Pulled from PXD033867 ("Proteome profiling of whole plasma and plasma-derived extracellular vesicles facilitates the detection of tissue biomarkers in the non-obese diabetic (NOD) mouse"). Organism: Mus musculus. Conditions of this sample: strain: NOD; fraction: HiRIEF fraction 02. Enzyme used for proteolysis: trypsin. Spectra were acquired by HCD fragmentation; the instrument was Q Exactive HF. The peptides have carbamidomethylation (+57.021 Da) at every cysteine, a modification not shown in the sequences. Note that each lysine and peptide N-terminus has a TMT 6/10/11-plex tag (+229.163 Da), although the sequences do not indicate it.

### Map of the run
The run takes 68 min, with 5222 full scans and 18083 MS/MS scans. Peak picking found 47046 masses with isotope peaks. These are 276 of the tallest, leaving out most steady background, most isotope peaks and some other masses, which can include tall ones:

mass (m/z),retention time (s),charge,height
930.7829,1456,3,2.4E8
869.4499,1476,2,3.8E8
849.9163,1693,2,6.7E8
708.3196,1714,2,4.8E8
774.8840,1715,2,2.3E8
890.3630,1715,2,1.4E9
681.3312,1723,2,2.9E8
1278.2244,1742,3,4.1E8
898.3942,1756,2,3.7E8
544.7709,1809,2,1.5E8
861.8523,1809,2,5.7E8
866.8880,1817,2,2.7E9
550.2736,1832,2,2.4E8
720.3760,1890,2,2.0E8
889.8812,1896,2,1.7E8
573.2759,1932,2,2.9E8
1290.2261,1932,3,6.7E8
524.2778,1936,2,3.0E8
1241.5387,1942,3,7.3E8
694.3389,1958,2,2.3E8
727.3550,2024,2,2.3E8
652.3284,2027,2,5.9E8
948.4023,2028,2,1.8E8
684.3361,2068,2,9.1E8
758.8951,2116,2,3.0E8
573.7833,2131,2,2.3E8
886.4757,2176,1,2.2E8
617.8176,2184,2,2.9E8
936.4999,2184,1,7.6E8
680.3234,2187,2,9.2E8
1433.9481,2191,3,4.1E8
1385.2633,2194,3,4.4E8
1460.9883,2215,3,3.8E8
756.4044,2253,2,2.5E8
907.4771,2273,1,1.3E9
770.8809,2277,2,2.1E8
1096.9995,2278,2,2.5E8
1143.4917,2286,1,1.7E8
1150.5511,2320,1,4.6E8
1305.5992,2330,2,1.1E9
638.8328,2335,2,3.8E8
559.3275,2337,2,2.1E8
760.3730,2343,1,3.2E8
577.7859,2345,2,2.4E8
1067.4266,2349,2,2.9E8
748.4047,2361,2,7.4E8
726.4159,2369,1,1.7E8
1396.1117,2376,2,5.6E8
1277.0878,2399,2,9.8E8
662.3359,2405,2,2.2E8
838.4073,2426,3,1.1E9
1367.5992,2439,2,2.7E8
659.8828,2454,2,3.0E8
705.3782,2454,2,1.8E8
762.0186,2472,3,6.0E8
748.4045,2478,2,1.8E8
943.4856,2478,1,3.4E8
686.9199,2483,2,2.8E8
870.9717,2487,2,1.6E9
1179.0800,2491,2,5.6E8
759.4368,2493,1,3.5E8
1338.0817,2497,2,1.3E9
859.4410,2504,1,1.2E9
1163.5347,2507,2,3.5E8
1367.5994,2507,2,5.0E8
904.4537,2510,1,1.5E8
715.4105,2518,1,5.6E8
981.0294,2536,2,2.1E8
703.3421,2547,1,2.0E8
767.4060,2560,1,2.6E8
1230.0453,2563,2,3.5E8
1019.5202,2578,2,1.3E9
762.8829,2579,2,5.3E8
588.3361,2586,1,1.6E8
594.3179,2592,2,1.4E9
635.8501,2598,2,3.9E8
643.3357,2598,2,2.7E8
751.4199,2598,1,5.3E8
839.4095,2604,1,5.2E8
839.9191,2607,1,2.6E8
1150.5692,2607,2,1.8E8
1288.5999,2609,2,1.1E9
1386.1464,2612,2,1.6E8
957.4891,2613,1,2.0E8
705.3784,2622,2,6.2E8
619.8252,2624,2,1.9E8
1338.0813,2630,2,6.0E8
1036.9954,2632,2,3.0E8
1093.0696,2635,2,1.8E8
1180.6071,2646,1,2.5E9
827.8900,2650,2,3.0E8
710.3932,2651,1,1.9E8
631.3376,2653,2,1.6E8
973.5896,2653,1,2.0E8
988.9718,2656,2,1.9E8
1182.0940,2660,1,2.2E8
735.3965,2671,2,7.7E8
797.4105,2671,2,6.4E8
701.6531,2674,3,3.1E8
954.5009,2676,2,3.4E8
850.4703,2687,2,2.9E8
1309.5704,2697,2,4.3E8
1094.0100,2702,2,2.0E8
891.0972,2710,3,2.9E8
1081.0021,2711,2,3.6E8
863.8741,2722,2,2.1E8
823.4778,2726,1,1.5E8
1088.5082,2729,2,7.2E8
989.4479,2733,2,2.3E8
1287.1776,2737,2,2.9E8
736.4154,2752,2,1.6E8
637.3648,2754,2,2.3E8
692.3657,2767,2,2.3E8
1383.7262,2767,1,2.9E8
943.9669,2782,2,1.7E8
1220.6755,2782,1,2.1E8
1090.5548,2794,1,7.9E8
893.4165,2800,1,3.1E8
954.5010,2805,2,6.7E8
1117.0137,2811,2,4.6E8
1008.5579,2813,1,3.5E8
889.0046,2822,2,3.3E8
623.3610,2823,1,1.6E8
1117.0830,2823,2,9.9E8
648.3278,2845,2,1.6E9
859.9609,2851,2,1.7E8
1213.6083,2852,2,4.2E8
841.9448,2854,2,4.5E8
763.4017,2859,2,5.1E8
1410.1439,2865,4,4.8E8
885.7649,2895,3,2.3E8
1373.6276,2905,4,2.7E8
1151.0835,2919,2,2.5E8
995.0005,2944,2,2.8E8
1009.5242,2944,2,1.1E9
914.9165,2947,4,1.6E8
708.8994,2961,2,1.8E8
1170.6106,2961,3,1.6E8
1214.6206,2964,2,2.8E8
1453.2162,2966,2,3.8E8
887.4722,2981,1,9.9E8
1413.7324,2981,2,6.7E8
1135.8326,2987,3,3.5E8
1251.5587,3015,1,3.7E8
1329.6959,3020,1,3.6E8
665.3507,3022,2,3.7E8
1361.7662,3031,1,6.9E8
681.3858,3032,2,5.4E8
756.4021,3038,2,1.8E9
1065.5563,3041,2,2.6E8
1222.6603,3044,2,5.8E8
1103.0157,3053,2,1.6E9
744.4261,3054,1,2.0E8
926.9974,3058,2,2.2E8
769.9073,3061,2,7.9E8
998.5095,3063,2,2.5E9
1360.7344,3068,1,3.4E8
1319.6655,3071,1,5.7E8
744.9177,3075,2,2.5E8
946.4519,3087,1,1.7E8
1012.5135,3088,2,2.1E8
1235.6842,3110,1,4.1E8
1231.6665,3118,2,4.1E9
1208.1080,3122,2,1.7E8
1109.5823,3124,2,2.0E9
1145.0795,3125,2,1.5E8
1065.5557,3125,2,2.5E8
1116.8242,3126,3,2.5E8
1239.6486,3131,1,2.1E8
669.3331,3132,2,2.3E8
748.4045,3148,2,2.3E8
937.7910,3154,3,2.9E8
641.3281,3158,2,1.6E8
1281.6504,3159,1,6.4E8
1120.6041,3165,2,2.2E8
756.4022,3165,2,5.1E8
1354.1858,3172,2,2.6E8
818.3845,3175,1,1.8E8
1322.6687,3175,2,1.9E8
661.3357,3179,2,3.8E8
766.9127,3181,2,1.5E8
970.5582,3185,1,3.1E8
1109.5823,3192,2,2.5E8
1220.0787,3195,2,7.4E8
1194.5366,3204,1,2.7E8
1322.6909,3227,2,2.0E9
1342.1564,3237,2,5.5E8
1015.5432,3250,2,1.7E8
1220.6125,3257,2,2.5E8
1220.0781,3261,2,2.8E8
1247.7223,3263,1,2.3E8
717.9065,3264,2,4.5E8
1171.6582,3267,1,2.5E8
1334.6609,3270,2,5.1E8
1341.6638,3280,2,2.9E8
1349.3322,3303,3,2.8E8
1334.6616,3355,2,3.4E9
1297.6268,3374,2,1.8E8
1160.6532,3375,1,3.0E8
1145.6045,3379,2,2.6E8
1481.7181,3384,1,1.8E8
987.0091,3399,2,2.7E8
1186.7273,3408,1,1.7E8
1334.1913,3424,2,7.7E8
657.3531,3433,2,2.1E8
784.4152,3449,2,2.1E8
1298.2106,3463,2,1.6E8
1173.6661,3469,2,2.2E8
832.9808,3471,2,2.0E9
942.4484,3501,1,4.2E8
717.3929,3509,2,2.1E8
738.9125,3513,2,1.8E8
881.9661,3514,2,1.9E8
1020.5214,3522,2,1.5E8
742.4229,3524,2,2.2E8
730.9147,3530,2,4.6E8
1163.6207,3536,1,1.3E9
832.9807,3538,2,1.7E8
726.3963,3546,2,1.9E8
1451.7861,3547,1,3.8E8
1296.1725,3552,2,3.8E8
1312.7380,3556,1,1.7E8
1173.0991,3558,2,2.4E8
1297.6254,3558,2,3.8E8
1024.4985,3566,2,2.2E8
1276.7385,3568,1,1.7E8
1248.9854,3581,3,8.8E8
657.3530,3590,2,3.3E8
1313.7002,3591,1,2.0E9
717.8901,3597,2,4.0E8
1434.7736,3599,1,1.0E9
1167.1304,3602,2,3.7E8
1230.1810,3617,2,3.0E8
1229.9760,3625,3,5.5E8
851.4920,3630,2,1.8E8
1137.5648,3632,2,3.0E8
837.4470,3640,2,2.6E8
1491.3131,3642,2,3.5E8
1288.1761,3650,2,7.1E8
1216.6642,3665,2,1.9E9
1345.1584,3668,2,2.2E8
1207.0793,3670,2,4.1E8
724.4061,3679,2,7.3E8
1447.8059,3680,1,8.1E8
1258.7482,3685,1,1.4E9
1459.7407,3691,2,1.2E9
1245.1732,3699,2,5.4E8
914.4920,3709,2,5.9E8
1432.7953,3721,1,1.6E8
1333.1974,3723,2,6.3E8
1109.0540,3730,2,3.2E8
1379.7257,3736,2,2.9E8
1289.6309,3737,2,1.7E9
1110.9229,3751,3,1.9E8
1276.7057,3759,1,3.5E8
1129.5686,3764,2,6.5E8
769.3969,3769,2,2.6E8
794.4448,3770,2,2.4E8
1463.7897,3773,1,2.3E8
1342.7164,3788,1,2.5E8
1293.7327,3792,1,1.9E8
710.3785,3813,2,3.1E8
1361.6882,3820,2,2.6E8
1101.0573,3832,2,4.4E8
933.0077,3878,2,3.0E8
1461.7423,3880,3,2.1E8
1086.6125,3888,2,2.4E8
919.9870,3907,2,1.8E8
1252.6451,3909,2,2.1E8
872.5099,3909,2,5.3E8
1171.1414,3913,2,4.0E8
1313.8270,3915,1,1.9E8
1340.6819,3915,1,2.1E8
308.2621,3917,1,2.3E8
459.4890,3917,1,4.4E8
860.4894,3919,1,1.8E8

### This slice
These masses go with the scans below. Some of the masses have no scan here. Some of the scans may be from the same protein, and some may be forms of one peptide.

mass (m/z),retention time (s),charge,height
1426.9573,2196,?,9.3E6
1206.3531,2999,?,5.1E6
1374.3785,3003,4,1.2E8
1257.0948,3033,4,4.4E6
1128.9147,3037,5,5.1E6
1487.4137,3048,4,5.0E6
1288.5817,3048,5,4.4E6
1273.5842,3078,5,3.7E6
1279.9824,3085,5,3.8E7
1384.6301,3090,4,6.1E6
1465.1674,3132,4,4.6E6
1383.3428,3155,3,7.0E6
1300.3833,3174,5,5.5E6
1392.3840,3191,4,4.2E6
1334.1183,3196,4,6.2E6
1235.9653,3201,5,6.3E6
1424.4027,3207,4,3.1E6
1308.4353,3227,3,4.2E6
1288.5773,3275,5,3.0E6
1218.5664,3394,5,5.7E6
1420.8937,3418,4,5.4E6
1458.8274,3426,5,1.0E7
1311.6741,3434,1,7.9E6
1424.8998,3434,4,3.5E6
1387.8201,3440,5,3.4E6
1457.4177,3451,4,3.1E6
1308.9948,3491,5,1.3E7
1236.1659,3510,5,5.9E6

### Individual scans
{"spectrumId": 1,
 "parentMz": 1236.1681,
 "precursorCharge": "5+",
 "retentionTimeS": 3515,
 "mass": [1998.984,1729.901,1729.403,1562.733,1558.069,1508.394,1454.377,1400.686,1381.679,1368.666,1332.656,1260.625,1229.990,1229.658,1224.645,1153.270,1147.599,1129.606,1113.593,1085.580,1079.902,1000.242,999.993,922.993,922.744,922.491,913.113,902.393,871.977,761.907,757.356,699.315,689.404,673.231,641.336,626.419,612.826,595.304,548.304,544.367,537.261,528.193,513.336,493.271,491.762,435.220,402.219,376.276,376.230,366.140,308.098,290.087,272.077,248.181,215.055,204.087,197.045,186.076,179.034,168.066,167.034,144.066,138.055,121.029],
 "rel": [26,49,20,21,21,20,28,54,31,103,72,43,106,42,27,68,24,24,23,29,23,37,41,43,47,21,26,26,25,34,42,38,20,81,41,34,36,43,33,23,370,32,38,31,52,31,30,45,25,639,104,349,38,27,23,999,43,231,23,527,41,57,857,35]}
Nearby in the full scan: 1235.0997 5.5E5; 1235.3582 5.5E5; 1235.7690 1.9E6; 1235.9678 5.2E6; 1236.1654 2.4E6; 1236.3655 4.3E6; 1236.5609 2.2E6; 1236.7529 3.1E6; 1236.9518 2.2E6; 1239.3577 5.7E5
Top hit: GDTHTQILEGLQFNLTQTSEADIHK plus an N-glycan near 2920 Da; its composition is open, taking the precursor as the M+2 isotope peak
Assignment confidence: 0.90
Competing matches: nothing close
Peaks accounted for:
376.276  y1+
513.336  y2+
626.419  y3+
1129.606  y8+
402.219  b2+
435.220  b6++
491.762  b7++
548.304  b8++
1224.645  b9+
612.826  b9++
641.336  b10++
761.907  b12++
138.055  HexNAc fragment oxonium
144.066  HexNAc fragment oxonium
168.066  HexNAc-2H2O oxonium
186.076  HexNAc-H2O oxonium
204.087  HexNAc oxonium
366.140  HexHexNAc oxonium
528.193  Hex2HexNAc oxonium
1085.580  Y0+++
1153.270  Y1+++
1729.403  Y1++
1729.901  Y1++ 13C

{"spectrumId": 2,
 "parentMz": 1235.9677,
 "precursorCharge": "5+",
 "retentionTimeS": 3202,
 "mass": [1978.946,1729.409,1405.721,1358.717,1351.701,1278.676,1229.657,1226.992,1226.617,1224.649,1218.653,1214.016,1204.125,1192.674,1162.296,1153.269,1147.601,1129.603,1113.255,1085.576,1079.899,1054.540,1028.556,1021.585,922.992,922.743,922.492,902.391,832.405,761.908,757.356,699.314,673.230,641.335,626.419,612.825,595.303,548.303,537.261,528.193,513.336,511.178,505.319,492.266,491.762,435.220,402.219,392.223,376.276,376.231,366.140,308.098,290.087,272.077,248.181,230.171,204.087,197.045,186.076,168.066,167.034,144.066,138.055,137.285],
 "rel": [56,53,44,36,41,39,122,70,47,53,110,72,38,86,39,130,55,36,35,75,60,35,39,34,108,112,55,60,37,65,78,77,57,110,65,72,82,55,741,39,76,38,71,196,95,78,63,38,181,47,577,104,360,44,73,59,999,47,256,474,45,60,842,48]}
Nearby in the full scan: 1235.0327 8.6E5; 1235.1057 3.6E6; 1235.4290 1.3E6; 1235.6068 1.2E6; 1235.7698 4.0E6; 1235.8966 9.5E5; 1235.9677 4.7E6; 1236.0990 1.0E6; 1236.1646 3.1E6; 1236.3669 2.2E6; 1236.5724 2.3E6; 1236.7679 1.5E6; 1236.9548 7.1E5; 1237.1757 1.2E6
Top hit: GDTHTQILEGLQFNLTQTSEADIHK plus an N-glycan near 2920 Da; its composition is open, taking the precursor as the M+1 isotope peak
Assignment confidence: 0.90
Competing matches: nothing close
Peaks accounted for:
376.276  y1+
513.336  y2+
626.419  y3+
1028.556  y7+
1129.603  y8+
1358.717  y10+
402.219  b2+
435.220  b6++
491.762  b7++
548.303  b8++
1224.649  b9+
612.825  b9++
641.335  b10++
761.908  b12++
138.055  HexNAc fragment oxonium
144.066  HexNAc fragment oxonium
168.066  HexNAc-2H2O oxonium
186.076  HexNAc-H2O oxonium
204.087  HexNAc oxonium
366.140  HexHexNAc oxonium
528.193  Hex2HexNAc oxonium
1085.576  Y0+++
1153.269  Y1+++
1729.409  Y1++
230.171  whole tag

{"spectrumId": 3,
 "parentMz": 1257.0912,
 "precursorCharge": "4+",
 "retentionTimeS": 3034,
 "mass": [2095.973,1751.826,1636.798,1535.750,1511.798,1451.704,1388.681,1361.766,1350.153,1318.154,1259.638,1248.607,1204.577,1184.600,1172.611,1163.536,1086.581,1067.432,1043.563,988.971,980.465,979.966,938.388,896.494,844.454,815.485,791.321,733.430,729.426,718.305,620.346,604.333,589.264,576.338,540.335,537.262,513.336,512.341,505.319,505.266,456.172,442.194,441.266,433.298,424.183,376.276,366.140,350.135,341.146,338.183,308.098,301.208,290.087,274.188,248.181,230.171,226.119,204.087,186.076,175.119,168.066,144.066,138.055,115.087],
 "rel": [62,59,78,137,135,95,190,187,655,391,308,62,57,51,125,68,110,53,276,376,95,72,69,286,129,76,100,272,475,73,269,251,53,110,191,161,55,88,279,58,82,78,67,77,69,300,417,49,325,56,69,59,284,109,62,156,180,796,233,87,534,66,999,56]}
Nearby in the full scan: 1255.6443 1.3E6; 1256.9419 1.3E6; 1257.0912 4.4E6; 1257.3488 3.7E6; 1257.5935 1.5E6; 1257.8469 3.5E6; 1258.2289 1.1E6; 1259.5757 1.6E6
Top hit: unidentified

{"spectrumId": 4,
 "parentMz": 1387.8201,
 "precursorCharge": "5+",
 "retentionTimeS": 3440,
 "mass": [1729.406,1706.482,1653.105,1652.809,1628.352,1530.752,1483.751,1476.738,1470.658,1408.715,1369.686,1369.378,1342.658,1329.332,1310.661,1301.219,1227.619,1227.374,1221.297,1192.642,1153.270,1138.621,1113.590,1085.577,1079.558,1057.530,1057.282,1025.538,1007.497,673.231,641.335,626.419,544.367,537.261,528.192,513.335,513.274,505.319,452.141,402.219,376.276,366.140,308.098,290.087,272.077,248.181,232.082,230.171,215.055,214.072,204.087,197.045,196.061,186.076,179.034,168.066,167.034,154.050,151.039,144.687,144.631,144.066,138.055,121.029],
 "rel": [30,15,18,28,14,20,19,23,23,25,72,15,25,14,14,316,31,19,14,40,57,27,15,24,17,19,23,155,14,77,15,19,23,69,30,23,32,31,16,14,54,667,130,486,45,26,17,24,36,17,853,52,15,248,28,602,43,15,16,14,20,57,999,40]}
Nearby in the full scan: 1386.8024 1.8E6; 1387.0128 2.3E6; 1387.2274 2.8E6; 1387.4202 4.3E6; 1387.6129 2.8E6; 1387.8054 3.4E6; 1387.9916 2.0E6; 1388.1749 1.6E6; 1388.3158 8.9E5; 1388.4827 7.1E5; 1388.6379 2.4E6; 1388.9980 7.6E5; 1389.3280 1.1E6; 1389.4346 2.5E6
Top hit: GDTHTQILEGLQFNLTQTSEADIHK plus an N-glycan near 3680 Da; its composition is open
Assignment confidence: 0.90
Competing matches: nothing close
Peaks accounted for:
376.276  y1+
513.335  y2+
626.419  y3+
402.219  b2+
641.335  b10++
138.055  HexNAc fragment oxonium
144.066  HexNAc fragment oxonium
168.066  HexNAc-2H2O oxonium
186.076  HexNAc-H2O oxonium
204.087  HexNAc oxonium
366.140  HexHexNAc oxonium
528.192  Hex2HexNAc oxonium
1085.577  Y0+++
1153.270  Y1+++
1729.406  Y1++
230.171  whole tag

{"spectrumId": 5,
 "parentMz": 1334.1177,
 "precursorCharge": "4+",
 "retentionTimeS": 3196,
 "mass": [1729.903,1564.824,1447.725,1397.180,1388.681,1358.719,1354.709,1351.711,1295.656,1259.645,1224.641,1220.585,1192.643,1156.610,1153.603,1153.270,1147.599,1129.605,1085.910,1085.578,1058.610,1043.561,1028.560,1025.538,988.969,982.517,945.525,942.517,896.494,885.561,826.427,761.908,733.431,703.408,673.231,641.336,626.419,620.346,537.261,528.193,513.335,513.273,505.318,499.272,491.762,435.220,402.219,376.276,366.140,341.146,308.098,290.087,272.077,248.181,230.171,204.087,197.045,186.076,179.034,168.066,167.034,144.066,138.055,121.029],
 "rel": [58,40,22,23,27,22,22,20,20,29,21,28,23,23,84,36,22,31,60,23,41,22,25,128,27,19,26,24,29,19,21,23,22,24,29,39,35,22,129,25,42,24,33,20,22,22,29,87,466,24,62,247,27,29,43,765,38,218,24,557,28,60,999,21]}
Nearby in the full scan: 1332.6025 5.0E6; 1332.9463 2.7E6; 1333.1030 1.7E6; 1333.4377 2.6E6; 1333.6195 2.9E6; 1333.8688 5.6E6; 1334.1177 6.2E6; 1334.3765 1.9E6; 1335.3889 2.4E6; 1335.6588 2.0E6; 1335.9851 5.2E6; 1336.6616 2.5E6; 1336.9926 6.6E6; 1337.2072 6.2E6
Top hit: GDTHTQILEGLQFNLTQTSEADIHK with an N-glycan of about 2077 Da, composition not settled, taking the precursor as the M+2 isotope peak
Assignment confidence: 0.90
Competing matches: nothing close
Peaks accounted for:
376.276  y1+
513.335  y2+
626.419  y3+
1028.560  y7+
1129.605  y8+
1358.719  y10+
402.219  b2+
435.220  b6++
982.517  b7+
491.762  b7++
1224.641  b9+
641.336  b10++
761.908  b12++
138.055  HexNAc fragment oxonium
144.066  HexNAc fragment oxonium
168.066  HexNAc-2H2O oxonium
186.076  HexNAc-H2O oxonium
204.087  HexNAc oxonium
366.140  HexHexNAc oxonium
528.193  Hex2HexNAc oxonium
1085.578  Y0+++
1153.270  Y1+++
230.171  whole tag
1085.910  Y0+++ 13C
1153.603  Y1+++ 13C

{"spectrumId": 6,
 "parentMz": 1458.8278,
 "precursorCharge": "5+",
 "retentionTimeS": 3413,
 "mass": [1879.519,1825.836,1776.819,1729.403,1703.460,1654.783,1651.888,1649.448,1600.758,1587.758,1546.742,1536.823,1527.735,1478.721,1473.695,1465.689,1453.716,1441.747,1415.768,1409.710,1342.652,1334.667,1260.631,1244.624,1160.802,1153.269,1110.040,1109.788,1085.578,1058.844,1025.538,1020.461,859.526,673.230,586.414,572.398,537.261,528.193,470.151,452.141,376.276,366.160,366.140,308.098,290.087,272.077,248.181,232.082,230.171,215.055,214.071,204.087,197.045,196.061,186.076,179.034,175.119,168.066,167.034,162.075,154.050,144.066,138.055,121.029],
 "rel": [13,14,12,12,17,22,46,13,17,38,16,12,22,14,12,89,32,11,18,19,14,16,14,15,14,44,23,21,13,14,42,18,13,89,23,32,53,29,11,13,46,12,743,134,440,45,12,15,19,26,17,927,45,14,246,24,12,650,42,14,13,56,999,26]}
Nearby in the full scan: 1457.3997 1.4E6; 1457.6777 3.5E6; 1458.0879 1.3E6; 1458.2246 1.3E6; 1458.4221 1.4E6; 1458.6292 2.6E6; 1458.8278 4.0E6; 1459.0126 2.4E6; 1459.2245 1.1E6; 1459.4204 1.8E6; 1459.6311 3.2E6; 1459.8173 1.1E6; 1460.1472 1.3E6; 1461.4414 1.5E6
Top hit: no peptide assigned

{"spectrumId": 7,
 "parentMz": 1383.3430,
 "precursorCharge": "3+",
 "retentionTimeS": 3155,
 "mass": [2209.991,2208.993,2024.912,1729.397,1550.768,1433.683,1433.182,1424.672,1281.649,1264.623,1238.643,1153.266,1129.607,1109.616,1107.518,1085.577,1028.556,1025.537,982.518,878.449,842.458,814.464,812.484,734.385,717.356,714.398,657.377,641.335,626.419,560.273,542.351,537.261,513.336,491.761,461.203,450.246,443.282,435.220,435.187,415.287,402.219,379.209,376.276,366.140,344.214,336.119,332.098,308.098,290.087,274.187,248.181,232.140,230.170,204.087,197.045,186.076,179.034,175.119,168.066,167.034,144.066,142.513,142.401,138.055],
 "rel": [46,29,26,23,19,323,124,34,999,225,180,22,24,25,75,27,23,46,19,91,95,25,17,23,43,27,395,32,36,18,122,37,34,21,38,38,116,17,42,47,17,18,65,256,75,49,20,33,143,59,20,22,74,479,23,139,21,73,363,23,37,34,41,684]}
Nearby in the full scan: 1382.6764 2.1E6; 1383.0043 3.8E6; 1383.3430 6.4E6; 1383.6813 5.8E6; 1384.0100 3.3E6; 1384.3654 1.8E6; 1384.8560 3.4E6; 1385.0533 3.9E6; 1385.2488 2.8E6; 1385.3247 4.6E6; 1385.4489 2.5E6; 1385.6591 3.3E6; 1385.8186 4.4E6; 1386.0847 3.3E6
Top hit: GDTHTQILEGLQFNLTQTSEADIHK, glycosylated (about 892 Da of glycan, composition uncertain), taking the precursor as the M+1 isotope peak
Assignment confidence: 0.90
Competing matches: nothing close
Peaks accounted for:
376.276  y1+
513.336  y2+
626.419  y3+
812.484  y5+
1028.556  y7+
1129.607  y8+
402.219  b2+
435.220  b6++
982.518  b7+
491.761  b7++
641.335  b10++
138.055  HexNAc fragment oxonium
144.066  HexNAc fragment oxonium
168.066  HexNAc-2H2O oxonium
186.076  HexNAc-H2O oxonium
204.087  HexNAc oxonium
366.140  HexHexNAc oxonium
1085.577  Y0+++
1153.266  Y1+++
1729.397  Y1++
230.170  whole tag

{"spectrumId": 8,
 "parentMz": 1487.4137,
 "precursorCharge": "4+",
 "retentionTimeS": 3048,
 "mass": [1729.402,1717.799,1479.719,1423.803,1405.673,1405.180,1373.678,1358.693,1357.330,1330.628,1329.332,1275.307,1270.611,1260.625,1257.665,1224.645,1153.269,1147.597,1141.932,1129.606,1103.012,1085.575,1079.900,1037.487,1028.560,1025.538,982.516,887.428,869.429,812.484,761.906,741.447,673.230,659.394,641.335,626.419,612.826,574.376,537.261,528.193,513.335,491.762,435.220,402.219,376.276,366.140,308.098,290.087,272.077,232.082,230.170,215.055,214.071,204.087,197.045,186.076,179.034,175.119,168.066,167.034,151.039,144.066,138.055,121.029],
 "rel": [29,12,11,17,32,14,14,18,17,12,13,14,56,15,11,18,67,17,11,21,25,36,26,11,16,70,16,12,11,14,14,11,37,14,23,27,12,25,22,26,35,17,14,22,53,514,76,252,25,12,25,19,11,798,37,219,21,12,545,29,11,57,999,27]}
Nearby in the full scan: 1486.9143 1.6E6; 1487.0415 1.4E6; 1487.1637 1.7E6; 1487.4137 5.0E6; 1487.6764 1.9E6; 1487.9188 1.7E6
Top hit: GDTHTQILEGLQFNLTQTSEADIHK with an N-glycan of about 2691 Da, composition not settled, taking the precursor as the M+1 isotope peak
Assignment confidence: 0.90
Competing matches: nothing close
Peaks accounted for:
376.276  y1+
513.335  y2+
626.419  y3+
741.447  y4+
812.484  y5+
1028.560  y7+
1129.606  y8+
1257.665  y9+
402.219  b2+
869.429  b6+
435.220  b6++
982.516  b7+
491.762  b7++
1224.645  b9+
612.826  b9++
641.335  b10++
761.906  b12++
138.055  HexNAc fragment oxonium
144.066  HexNAc fragment oxonium
168.066  HexNAc-2H2O oxonium
186.076  HexNAc-H2O oxonium
204.087  HexNAc oxonium
290.087  NeuGc-H2O oxonium
308.098  NeuGc oxonium
366.140  HexHexNAc oxonium
528.193  Hex2HexNAc oxonium
1085.575  Y0+++
1153.269  Y1+++
1729.402  Y1++
230.170  whole tag

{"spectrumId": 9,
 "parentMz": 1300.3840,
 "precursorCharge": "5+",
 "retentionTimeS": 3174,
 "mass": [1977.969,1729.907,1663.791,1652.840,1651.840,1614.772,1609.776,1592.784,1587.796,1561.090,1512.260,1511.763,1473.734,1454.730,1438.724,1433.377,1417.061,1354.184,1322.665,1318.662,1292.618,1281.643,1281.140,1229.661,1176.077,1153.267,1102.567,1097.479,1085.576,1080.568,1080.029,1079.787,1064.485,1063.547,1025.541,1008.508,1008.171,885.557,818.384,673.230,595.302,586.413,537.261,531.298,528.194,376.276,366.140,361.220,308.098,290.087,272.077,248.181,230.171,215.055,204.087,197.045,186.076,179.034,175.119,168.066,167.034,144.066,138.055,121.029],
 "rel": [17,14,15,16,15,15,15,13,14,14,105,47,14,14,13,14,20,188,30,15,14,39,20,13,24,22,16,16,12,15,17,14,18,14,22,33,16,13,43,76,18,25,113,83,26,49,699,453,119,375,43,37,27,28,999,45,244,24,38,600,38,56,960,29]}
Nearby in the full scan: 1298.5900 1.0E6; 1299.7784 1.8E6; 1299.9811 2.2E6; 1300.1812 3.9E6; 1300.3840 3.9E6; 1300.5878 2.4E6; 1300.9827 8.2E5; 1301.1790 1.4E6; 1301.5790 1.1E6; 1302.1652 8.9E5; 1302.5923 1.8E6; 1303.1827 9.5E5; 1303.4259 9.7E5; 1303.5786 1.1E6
Top hit: unidentified

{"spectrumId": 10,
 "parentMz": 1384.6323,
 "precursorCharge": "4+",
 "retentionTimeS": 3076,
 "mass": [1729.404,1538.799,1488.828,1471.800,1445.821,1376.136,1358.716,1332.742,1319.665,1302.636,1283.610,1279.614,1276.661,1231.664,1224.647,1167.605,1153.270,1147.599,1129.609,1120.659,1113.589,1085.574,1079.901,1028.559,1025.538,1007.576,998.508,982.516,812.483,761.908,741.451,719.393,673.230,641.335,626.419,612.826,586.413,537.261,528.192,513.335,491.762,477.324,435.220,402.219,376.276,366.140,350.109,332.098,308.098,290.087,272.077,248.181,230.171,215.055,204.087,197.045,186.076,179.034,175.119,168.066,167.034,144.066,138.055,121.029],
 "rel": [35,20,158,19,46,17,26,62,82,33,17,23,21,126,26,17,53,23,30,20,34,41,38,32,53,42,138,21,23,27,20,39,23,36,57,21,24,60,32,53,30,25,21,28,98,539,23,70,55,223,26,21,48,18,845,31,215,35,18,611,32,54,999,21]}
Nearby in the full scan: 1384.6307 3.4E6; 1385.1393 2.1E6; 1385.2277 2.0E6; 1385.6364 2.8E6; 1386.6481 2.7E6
Top hit: GDTHTQILEGLQFNLTQTSEADIHK plus an N-glycan near 2280 Da; its composition is open, taking the precursor as the M+1 isotope peak
Assignment confidence: 0.90
Competing matches: nothing close
Peaks accounted for:
376.276  y1+
513.335  y2+
626.419  y3+
741.451  y4+
812.483  y5+
1028.559  y7+
1129.609  y8+
1358.716  y10+
1471.800  y11+
402.219  b2+
435.220  b6++
982.516  b7+
491.762  b7++
1224.647  b9+
612.826  b9++
641.335  b10++
761.908  b12++
138.055  HexNAc fragment oxonium
144.066  HexNAc fragment oxonium
168.066  HexNAc-2H2O oxonium
186.076  HexNAc-H2O oxonium
204.087  HexNAc oxonium
366.140  HexHexNAc oxonium
528.192  Hex2HexNAc oxonium
1085.574  Y0+++
1153.270  Y1+++
1729.404  Y1++
230.171  whole tag

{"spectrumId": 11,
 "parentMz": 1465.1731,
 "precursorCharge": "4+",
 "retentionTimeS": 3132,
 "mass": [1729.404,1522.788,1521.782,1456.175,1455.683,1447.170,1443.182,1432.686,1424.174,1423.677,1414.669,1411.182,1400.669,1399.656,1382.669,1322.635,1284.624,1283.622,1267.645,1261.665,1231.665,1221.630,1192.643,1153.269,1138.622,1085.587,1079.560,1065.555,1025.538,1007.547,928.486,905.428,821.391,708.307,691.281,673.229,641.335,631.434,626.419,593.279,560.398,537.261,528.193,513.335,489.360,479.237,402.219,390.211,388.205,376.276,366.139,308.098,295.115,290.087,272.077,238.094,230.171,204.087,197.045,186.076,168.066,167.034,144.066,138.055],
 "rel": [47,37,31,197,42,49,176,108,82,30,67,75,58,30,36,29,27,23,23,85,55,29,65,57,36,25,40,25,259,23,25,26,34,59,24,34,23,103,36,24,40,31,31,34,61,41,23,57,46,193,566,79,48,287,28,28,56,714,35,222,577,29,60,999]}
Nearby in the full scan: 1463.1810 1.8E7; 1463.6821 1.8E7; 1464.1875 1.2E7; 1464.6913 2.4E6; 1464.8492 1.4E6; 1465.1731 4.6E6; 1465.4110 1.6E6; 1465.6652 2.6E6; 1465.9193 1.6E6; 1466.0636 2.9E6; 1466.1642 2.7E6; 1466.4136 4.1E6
Top hit: no confident match

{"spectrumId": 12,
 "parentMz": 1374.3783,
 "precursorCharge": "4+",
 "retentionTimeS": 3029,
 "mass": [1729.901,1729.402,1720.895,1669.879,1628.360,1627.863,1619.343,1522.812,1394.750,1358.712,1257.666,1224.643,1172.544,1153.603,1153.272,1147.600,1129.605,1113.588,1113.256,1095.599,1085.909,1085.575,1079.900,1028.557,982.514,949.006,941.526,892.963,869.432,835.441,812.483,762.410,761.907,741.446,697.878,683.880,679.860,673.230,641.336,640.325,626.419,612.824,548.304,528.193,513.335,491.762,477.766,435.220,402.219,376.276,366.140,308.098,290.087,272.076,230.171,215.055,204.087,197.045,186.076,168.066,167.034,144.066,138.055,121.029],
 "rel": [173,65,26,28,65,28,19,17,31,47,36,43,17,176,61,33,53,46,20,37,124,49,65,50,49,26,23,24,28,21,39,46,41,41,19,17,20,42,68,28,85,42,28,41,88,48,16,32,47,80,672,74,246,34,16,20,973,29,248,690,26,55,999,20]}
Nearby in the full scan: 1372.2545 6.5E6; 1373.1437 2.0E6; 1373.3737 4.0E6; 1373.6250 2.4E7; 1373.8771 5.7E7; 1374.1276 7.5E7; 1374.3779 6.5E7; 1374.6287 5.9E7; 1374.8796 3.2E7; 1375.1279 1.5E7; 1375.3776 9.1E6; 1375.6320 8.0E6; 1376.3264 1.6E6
Top hit: GDTHTQILEGLQFNLTQTSEADIHK with an N-glycan of about 2239 Da, composition not settled, taking the precursor as the M+1 isotope peak
Assignment confidence: 0.90
Competing matches: nothing close
Peaks accounted for:
376.276  y1+
513.335  y2+
626.419  y3+
741.446  y4+
812.483  y5+
941.526  y6+
1028.557  y7+
1129.605  y8+
1257.666  y9+
1358.712  y10+
679.860  y10++
402.219  b2+
640.325  b4+
869.432  b6+
435.220  b6++
982.514  b7+
491.762  b7++
1095.599  b8+
548.304  b8++
1224.643  b9+
612.824  b9++
641.336  b10++
1394.750  b11+
697.878  b11++
1522.812  b12+
761.907  b12++
1669.879  b13+
835.441  b13++
949.006  b15++
138.055  HexNAc fragment oxonium
144.066  HexNAc fragment oxonium
168.066  HexNAc-2H2O oxonium
186.076  HexNAc-H2O oxonium
204.087  HexNAc oxonium
366.140  HexHexNAc oxonium
528.193  Hex2HexNAc oxonium
1085.575  Y0+++
1153.272  Y1+++
1627.863  Y0++
1729.402  Y1++
230.171  whole tag
762.410  b12++ 13C
1085.909  Y0+++ 13C
1153.603  Y1+++ 13C
1628.360  Y0++ 13C
1729.901  Y1++ 13C

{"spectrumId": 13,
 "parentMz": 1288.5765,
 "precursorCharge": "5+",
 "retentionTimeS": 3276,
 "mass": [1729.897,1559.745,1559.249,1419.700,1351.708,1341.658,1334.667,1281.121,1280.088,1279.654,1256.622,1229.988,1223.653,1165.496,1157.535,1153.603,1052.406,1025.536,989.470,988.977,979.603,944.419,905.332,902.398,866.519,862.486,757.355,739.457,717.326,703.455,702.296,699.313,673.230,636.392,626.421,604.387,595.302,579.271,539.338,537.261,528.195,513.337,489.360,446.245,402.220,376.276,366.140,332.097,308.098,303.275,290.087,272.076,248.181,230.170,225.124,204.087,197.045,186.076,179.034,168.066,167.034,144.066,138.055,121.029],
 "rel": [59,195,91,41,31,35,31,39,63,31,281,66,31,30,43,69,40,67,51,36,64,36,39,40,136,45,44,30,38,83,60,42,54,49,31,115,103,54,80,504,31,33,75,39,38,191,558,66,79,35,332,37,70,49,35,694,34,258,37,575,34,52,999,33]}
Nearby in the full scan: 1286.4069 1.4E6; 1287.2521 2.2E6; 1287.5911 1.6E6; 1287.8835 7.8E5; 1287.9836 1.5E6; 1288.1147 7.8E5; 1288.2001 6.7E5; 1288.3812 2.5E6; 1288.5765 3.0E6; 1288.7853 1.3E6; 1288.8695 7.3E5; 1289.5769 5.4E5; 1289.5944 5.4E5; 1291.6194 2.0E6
Top hit: not identified

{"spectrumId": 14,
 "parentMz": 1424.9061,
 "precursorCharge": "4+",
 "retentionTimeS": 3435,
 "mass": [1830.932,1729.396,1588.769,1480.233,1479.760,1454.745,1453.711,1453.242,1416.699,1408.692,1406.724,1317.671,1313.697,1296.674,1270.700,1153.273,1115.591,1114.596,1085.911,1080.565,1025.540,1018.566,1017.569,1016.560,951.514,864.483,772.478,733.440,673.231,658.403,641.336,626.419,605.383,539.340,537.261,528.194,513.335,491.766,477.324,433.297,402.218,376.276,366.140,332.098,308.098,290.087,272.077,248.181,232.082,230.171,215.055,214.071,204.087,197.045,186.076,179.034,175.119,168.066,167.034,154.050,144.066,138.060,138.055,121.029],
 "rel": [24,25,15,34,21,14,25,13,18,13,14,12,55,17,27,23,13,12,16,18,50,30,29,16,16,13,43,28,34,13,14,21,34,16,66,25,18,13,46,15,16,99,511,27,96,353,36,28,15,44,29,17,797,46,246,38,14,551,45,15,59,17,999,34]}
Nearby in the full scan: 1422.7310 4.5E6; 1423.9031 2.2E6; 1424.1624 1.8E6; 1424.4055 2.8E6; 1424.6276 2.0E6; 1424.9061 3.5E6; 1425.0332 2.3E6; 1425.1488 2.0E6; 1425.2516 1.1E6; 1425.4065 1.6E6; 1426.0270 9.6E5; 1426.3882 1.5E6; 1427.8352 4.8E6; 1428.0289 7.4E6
Top hit: GDTHTQILEGLQFNLTQTSEADIHK plus an N-glycan near 2442 Da; its composition is open
Assignment confidence: 0.90
Competing matches: nothing close
Peaks accounted for:
376.276  y1+
513.335  y2+
626.419  y3+
1080.565  y17++
402.218  b2+
491.766  b7++
641.336  b10++
138.055  HexNAc fragment oxonium
144.066  HexNAc fragment oxonium
168.066  HexNAc-2H2O oxonium
186.076  HexNAc-H2O oxonium
204.087  HexNAc oxonium
366.140  HexHexNAc oxonium
528.194  Hex2HexNAc oxonium
1153.273  Y1+++
1729.396  Y1++
1830.932  Y2++
230.171  whole tag

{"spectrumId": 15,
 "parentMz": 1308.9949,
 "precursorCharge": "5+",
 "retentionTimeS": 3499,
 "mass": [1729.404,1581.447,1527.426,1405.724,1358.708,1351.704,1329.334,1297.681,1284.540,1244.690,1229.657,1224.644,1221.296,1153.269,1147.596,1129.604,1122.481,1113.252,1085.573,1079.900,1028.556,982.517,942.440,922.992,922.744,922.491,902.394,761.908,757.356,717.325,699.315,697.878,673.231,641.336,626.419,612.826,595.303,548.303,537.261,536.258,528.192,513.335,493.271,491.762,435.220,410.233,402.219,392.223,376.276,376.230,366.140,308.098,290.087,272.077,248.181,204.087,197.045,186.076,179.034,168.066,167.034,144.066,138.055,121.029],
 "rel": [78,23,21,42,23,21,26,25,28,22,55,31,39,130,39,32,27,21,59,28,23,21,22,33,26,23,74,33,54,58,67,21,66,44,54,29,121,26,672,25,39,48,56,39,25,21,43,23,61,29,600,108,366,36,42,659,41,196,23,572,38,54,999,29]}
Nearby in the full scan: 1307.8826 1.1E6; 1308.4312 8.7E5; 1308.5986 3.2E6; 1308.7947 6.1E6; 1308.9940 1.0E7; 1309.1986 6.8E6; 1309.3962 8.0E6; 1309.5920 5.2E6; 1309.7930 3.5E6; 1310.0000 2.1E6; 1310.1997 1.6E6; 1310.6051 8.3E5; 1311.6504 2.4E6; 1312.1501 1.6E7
Top hit: GDTHTQILEGLQFNLTQTSEADIHK with an N-glycan of about 3285 Da, composition not settled, taking the precursor as the M+1 isotope peak
Assignment confidence: 0.90
Competing matches: nothing close
Peaks accounted for:
376.276  y1+
513.335  y2+
626.419  y3+
1028.556  y7+
1129.604  y8+
1358.708  y10+
402.219  b2+
435.220  b6++
982.517  b7+
491.762  b7++
548.303  b8++
1224.644  b9+
612.826  b9++
641.336  b10++
697.878  b11++
761.908  b12++
138.055  HexNAc fragment oxonium
144.066  HexNAc fragment oxonium
168.066  HexNAc-2H2O oxonium
186.076  HexNAc-H2O oxonium
204.087  HexNAc oxonium
366.140  HexHexNAc oxonium
528.192  Hex2HexNAc oxonium
1085.573  Y0+++
1153.269  Y1+++
1729.404  Y1++

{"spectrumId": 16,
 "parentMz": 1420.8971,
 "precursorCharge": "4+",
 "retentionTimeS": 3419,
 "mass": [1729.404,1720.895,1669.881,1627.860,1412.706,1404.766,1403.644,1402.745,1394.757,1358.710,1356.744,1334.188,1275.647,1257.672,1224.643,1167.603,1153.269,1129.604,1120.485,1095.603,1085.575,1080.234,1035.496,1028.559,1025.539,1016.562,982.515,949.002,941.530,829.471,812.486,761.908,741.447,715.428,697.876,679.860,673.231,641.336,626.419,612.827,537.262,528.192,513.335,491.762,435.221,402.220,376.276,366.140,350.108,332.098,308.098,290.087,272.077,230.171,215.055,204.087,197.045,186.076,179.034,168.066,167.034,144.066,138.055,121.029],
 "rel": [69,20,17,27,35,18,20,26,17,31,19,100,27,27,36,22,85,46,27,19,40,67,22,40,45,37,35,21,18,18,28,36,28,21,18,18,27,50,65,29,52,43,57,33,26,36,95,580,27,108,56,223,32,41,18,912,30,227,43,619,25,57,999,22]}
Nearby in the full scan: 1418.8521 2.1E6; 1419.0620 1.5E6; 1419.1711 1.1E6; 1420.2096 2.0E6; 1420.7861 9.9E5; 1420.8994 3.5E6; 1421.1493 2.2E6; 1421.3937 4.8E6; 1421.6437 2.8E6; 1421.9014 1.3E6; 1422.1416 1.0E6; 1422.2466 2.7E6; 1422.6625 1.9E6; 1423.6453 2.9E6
Top hit: GDTHTQILEGLQFNLTQTSEADIHK carrying about 2426 Da of N-glycan of unsettled composition
Assignment confidence: 0.90
Competing matches: nothing close
Peaks accounted for:
376.276  y1+
513.335  y2+
626.419  y3+
741.447  y4+
812.486  y5+
941.530  y6+
1028.559  y7+
1129.604  y8+
1257.672  y9+
1358.710  y10+
679.860  y10++
402.220  b2+
435.221  b6++
982.515  b7+
491.762  b7++
1095.603  b8+
1224.643  b9+
612.827  b9++
641.336  b10++
1394.757  b11+
697.876  b11++
761.908  b12++
1669.881  b13+
949.002  b15++
138.055  HexNAc fragment oxonium
144.066  HexNAc fragment oxonium
168.066  HexNAc-2H2O oxonium
186.076  HexNAc-H2O oxonium
204.087  HexNAc oxonium
366.140  HexHexNAc oxonium
528.192  Hex2HexNAc oxonium
1085.575  Y0+++
1153.269  Y1+++
1627.860  Y0++
1729.404  Y1++
230.171  whole tag

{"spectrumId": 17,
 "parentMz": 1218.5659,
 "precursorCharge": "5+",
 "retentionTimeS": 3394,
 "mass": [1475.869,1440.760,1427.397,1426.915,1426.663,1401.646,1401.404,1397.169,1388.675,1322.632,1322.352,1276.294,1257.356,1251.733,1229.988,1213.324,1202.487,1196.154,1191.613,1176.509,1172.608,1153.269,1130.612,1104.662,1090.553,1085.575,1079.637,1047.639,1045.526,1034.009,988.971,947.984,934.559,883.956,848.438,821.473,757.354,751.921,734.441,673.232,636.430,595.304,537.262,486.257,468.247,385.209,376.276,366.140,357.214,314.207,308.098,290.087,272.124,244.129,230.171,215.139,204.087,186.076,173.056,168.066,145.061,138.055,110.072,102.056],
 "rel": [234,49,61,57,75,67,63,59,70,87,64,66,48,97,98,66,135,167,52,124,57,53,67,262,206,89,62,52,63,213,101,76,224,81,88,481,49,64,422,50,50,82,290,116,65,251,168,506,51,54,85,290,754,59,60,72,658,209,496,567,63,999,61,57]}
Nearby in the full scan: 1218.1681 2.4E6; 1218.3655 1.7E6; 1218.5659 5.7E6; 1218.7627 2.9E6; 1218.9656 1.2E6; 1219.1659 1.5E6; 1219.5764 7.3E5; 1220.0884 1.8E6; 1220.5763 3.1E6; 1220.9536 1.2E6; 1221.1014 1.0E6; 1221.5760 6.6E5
Top hit: unknown

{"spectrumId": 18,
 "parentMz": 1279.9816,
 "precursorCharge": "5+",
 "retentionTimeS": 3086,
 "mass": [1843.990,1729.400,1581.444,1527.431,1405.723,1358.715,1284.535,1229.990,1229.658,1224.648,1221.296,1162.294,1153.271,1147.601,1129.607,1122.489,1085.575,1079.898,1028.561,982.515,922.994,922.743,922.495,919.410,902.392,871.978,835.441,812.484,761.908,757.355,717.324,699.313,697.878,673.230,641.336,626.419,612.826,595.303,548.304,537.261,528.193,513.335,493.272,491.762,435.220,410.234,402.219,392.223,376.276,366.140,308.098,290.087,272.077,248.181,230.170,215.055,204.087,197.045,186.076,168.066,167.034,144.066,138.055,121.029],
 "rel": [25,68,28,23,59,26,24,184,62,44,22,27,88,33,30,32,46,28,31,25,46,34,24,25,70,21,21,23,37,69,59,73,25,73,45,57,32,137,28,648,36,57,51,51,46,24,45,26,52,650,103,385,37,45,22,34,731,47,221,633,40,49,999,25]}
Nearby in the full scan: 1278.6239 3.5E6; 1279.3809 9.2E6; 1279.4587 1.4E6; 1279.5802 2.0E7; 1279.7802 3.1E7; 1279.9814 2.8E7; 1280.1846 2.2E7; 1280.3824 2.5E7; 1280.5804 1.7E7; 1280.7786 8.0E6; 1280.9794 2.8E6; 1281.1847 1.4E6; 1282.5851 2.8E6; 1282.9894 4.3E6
Top hit: GDTHTQILEGLQFNLTQTSEADIHK plus an N-glycan near 3139 Da; its composition is open, taking the precursor as the M+2 isotope peak
Assignment confidence: 0.90
Competing matches: nothing close
Peaks accounted for:
376.276  y1+
513.335  y2+
626.419  y3+
812.484  y5+
1028.561  y7+
1129.607  y8+
1358.715  y10+
402.219  b2+
435.220  b6++
982.515  b7+
491.762  b7++
548.304  b8++
1224.648  b9+
612.826  b9++
641.336  b10++
697.878  b11++
761.908  b12++
835.441  b13++
138.055  HexNAc fragment oxonium
144.066  HexNAc fragment oxonium
168.066  HexNAc-2H2O oxonium
186.076  HexNAc-H2O oxonium
204.087  HexNAc oxonium
366.140  HexHexNAc oxonium
528.193  Hex2HexNAc oxonium
1085.575  Y0+++
1153.271  Y1+++
1729.400  Y1++
230.170  whole tag

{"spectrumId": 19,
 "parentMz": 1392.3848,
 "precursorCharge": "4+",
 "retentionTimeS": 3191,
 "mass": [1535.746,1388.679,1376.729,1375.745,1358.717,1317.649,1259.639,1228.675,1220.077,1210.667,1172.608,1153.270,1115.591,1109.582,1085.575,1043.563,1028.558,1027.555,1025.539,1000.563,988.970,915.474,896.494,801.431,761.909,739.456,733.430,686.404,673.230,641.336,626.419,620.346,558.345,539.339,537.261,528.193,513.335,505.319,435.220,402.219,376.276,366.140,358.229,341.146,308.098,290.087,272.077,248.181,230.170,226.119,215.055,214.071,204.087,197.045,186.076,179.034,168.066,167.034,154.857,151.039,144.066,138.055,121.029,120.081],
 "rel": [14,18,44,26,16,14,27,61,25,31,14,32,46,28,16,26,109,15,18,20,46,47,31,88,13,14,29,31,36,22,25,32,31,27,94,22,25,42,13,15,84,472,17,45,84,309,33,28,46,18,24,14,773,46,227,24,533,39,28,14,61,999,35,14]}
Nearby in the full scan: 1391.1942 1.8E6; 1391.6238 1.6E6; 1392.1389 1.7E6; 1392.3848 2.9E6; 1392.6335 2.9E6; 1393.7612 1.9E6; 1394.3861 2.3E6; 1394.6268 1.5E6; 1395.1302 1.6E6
Top hit: GDTHTQILEGLQFNLTQTSEADIHK plus an N-glycan near 2312 Da; its composition is open
Assignment confidence: 0.90
Competing matches: nothing close
Peaks accounted for:
376.276  y1+
513.335  y2+
626.419  y3+
1028.558  y7+
1358.717  y10+
1376.729  y22++
402.219  b2+
435.220  b6++
641.336  b10++
761.909  b12++
138.055  HexNAc fragment oxonium
144.066  HexNAc fragment oxonium
168.066  HexNAc-2H2O oxonium
186.076  HexNAc-H2O oxonium
204.087  HexNAc oxonium
366.140  HexHexNAc oxonium
528.193  Hex2HexNAc oxonium
1085.575  Y0+++
1153.270  Y1+++
120.081  F immonium
230.170  whole tag

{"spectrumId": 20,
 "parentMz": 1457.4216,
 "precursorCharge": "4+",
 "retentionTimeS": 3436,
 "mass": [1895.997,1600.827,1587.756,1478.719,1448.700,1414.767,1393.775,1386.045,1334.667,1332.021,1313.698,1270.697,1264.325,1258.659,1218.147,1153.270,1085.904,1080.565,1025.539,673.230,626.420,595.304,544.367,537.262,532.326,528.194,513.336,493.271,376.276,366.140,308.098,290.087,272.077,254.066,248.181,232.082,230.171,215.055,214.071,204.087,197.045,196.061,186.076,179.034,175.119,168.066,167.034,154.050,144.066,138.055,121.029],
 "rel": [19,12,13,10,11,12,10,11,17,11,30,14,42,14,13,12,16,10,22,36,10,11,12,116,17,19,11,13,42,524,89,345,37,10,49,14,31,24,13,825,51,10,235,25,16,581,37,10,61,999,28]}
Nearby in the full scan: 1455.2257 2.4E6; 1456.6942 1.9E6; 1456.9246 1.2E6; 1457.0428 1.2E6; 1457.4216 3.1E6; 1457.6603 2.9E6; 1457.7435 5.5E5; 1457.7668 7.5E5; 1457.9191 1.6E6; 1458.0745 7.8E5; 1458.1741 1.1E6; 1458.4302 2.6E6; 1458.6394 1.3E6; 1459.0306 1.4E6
Top hit: not identified

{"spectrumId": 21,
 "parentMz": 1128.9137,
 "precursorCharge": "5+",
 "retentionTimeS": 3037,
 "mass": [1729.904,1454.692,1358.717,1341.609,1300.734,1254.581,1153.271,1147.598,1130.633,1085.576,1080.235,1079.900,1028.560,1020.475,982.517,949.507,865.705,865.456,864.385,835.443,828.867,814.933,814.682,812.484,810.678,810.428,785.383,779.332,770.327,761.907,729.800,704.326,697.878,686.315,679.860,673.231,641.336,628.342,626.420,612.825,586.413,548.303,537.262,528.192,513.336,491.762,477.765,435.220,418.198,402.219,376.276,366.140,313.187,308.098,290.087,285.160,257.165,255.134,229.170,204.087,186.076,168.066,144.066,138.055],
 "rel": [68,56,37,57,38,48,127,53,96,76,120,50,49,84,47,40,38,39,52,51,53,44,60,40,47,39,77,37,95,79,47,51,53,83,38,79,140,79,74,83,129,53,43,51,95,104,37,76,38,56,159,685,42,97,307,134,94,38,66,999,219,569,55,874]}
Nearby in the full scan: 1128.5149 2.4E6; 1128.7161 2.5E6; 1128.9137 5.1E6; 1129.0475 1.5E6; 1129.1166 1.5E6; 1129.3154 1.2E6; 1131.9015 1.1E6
Top hit: GDTHTQILEGLQFNLTQTSEADIHK plus an N-glycan near 2385 Da; its composition is open, taking the precursor as the M+1 isotope peak
Assignment confidence: 0.90
Competing matches: nothing close
Peaks accounted for:
376.276  y1+
513.336  y2+
626.420  y3+
812.484  y5+
1028.560  y7+
1358.717  y10+
679.860  y10++
402.219  b2+
435.220  b6++
982.517  b7+
491.762  b7++
548.303  b8++
612.825  b9++
641.336  b10++
697.878  b11++
761.907  b12++
835.443  b13++
138.055  HexNAc fragment oxonium
144.066  HexNAc fragment oxonium
168.066  HexNAc-2H2O oxonium
186.076  HexNAc-H2O oxonium
204.087  HexNAc oxonium
366.140  HexHexNAc oxonium
528.192  Hex2HexNAc oxonium
1085.576  Y0+++
1153.271  Y1+++

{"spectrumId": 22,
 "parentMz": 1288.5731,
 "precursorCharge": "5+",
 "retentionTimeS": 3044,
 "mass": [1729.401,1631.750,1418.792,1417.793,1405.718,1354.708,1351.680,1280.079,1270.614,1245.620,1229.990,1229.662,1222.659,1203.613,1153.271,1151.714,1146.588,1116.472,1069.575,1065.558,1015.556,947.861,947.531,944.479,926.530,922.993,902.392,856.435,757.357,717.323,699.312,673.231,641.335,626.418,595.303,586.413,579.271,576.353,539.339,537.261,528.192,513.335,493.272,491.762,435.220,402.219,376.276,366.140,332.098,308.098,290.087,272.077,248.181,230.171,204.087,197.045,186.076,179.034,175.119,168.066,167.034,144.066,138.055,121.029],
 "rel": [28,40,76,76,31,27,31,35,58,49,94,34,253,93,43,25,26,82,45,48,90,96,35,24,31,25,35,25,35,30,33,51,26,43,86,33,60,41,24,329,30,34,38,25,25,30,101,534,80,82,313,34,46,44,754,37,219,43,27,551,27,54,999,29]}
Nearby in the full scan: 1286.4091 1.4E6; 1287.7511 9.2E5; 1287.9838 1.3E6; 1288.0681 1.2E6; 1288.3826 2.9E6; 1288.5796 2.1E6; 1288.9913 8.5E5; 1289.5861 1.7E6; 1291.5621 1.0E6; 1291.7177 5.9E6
Top hit: none found

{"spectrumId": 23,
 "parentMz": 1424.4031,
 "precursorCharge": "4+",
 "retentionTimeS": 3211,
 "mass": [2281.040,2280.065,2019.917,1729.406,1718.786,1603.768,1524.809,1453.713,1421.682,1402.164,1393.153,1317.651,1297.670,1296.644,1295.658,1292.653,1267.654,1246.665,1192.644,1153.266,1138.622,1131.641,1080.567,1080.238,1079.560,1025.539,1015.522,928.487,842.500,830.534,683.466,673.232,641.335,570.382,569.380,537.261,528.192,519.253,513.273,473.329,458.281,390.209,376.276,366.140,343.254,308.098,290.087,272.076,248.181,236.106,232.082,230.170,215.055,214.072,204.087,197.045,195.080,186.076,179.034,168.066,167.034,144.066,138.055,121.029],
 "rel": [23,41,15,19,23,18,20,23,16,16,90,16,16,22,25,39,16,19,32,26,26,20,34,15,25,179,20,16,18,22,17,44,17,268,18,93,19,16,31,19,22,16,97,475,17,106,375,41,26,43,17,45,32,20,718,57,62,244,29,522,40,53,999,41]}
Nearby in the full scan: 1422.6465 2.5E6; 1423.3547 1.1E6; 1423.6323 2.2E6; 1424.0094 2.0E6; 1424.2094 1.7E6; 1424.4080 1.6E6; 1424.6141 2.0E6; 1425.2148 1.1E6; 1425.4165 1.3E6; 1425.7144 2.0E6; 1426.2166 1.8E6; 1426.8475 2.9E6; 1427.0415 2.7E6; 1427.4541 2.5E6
Top hit: none found

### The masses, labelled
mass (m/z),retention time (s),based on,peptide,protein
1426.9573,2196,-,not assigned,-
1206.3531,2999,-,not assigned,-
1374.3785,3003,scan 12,"GDTHTQILEGLQFNLTQTSEADIHK, glycosylated (about 2239 Da of glycan, composition uncertain), taking the precursor as the M+1 isotope peak",Serpina1b (or a close relative)
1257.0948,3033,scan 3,not assigned,-
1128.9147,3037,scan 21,"GDTHTQILEGLQFNLTQTSEADIHK, glycosylated (about 2385 Da of glycan, composition uncertain), taking the precursor as the M+1 isotope peak",Serpina1b (or a close relative)
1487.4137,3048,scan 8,"GDTHTQILEGLQFNLTQTSEADIHK carrying about 2691 Da of N-glycan of unsettled composition, taking the precursor as the M+1 isotope peak",Serpina1b (or a close relative)
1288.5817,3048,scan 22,not assigned,-
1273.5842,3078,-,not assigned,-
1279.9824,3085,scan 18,"GDTHTQILEGLQFNLTQTSEADIHK carrying about 3139 Da of N-glycan of unsettled composition, taking the precursor as the M+2 isotope peak",Serpina1b (or a close relative)
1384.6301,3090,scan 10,"GDTHTQILEGLQFNLTQTSEADIHK with an N-glycan of about 2280 Da, composition not settled, taking the precursor as the M+1 isotope peak",Serpina1b (or a close relative)
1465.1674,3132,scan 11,not assigned,-
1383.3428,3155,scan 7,"GDTHTQILEGLQFNLTQTSEADIHK carrying about 892 Da of N-glycan of unsettled composition, taking the precursor as the M+1 isotope peak",Serpina1b (or a close relative)
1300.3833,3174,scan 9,not assigned,-
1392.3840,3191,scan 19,GDTHTQILEGLQFNLTQTSEADIHK plus an N-glycan near 2312 Da; its composition is open,Serpina1b (or a close relative)
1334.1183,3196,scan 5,"GDTHTQILEGLQFNLTQTSEADIHK plus an N-glycan near 2077 Da; its composition is open, taking the precursor as the M+2 isotope peak",Serpina1b (or a close relative)
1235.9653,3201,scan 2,"GDTHTQILEGLQFNLTQTSEADIHK carrying about 2920 Da of N-glycan of unsettled composition, taking the precursor as the M+1 isotope peak",Serpina1b (or a close relative)
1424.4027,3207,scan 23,not assigned,-
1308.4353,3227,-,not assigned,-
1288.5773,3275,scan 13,not assigned,-
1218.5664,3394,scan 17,not assigned,-
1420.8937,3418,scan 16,"GDTHTQILEGLQFNLTQTSEADIHK, glycosylated (about 2426 Da of glycan, composition uncertain)",Serpina1b (or a close relative)
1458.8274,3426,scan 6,not assigned,-
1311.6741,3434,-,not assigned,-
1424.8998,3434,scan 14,GDTHTQILEGLQFNLTQTSEADIHK carrying about 2442 Da of N-glycan of unsettled composition,Serpina1b (or a close relative)
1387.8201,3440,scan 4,GDTHTQILEGLQFNLTQTSEADIHK carrying about 3680 Da of N-glycan of unsettled composition,Serpina1b (or a close relative)
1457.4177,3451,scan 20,not assigned,-
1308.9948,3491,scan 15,"GDTHTQILEGLQFNLTQTSEADIHK, glycosylated (about 3285 Da of glycan, composition uncertain), taking the precursor as the M+1 isotope peak",Serpina1b (or a close relative)
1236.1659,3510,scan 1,"GDTHTQILEGLQFNLTQTSEADIHK, glycosylated (about 2920 Da of glycan, composition uncertain), taking the precursor as the M+2 isotope peak",Serpina1b (or a close relative)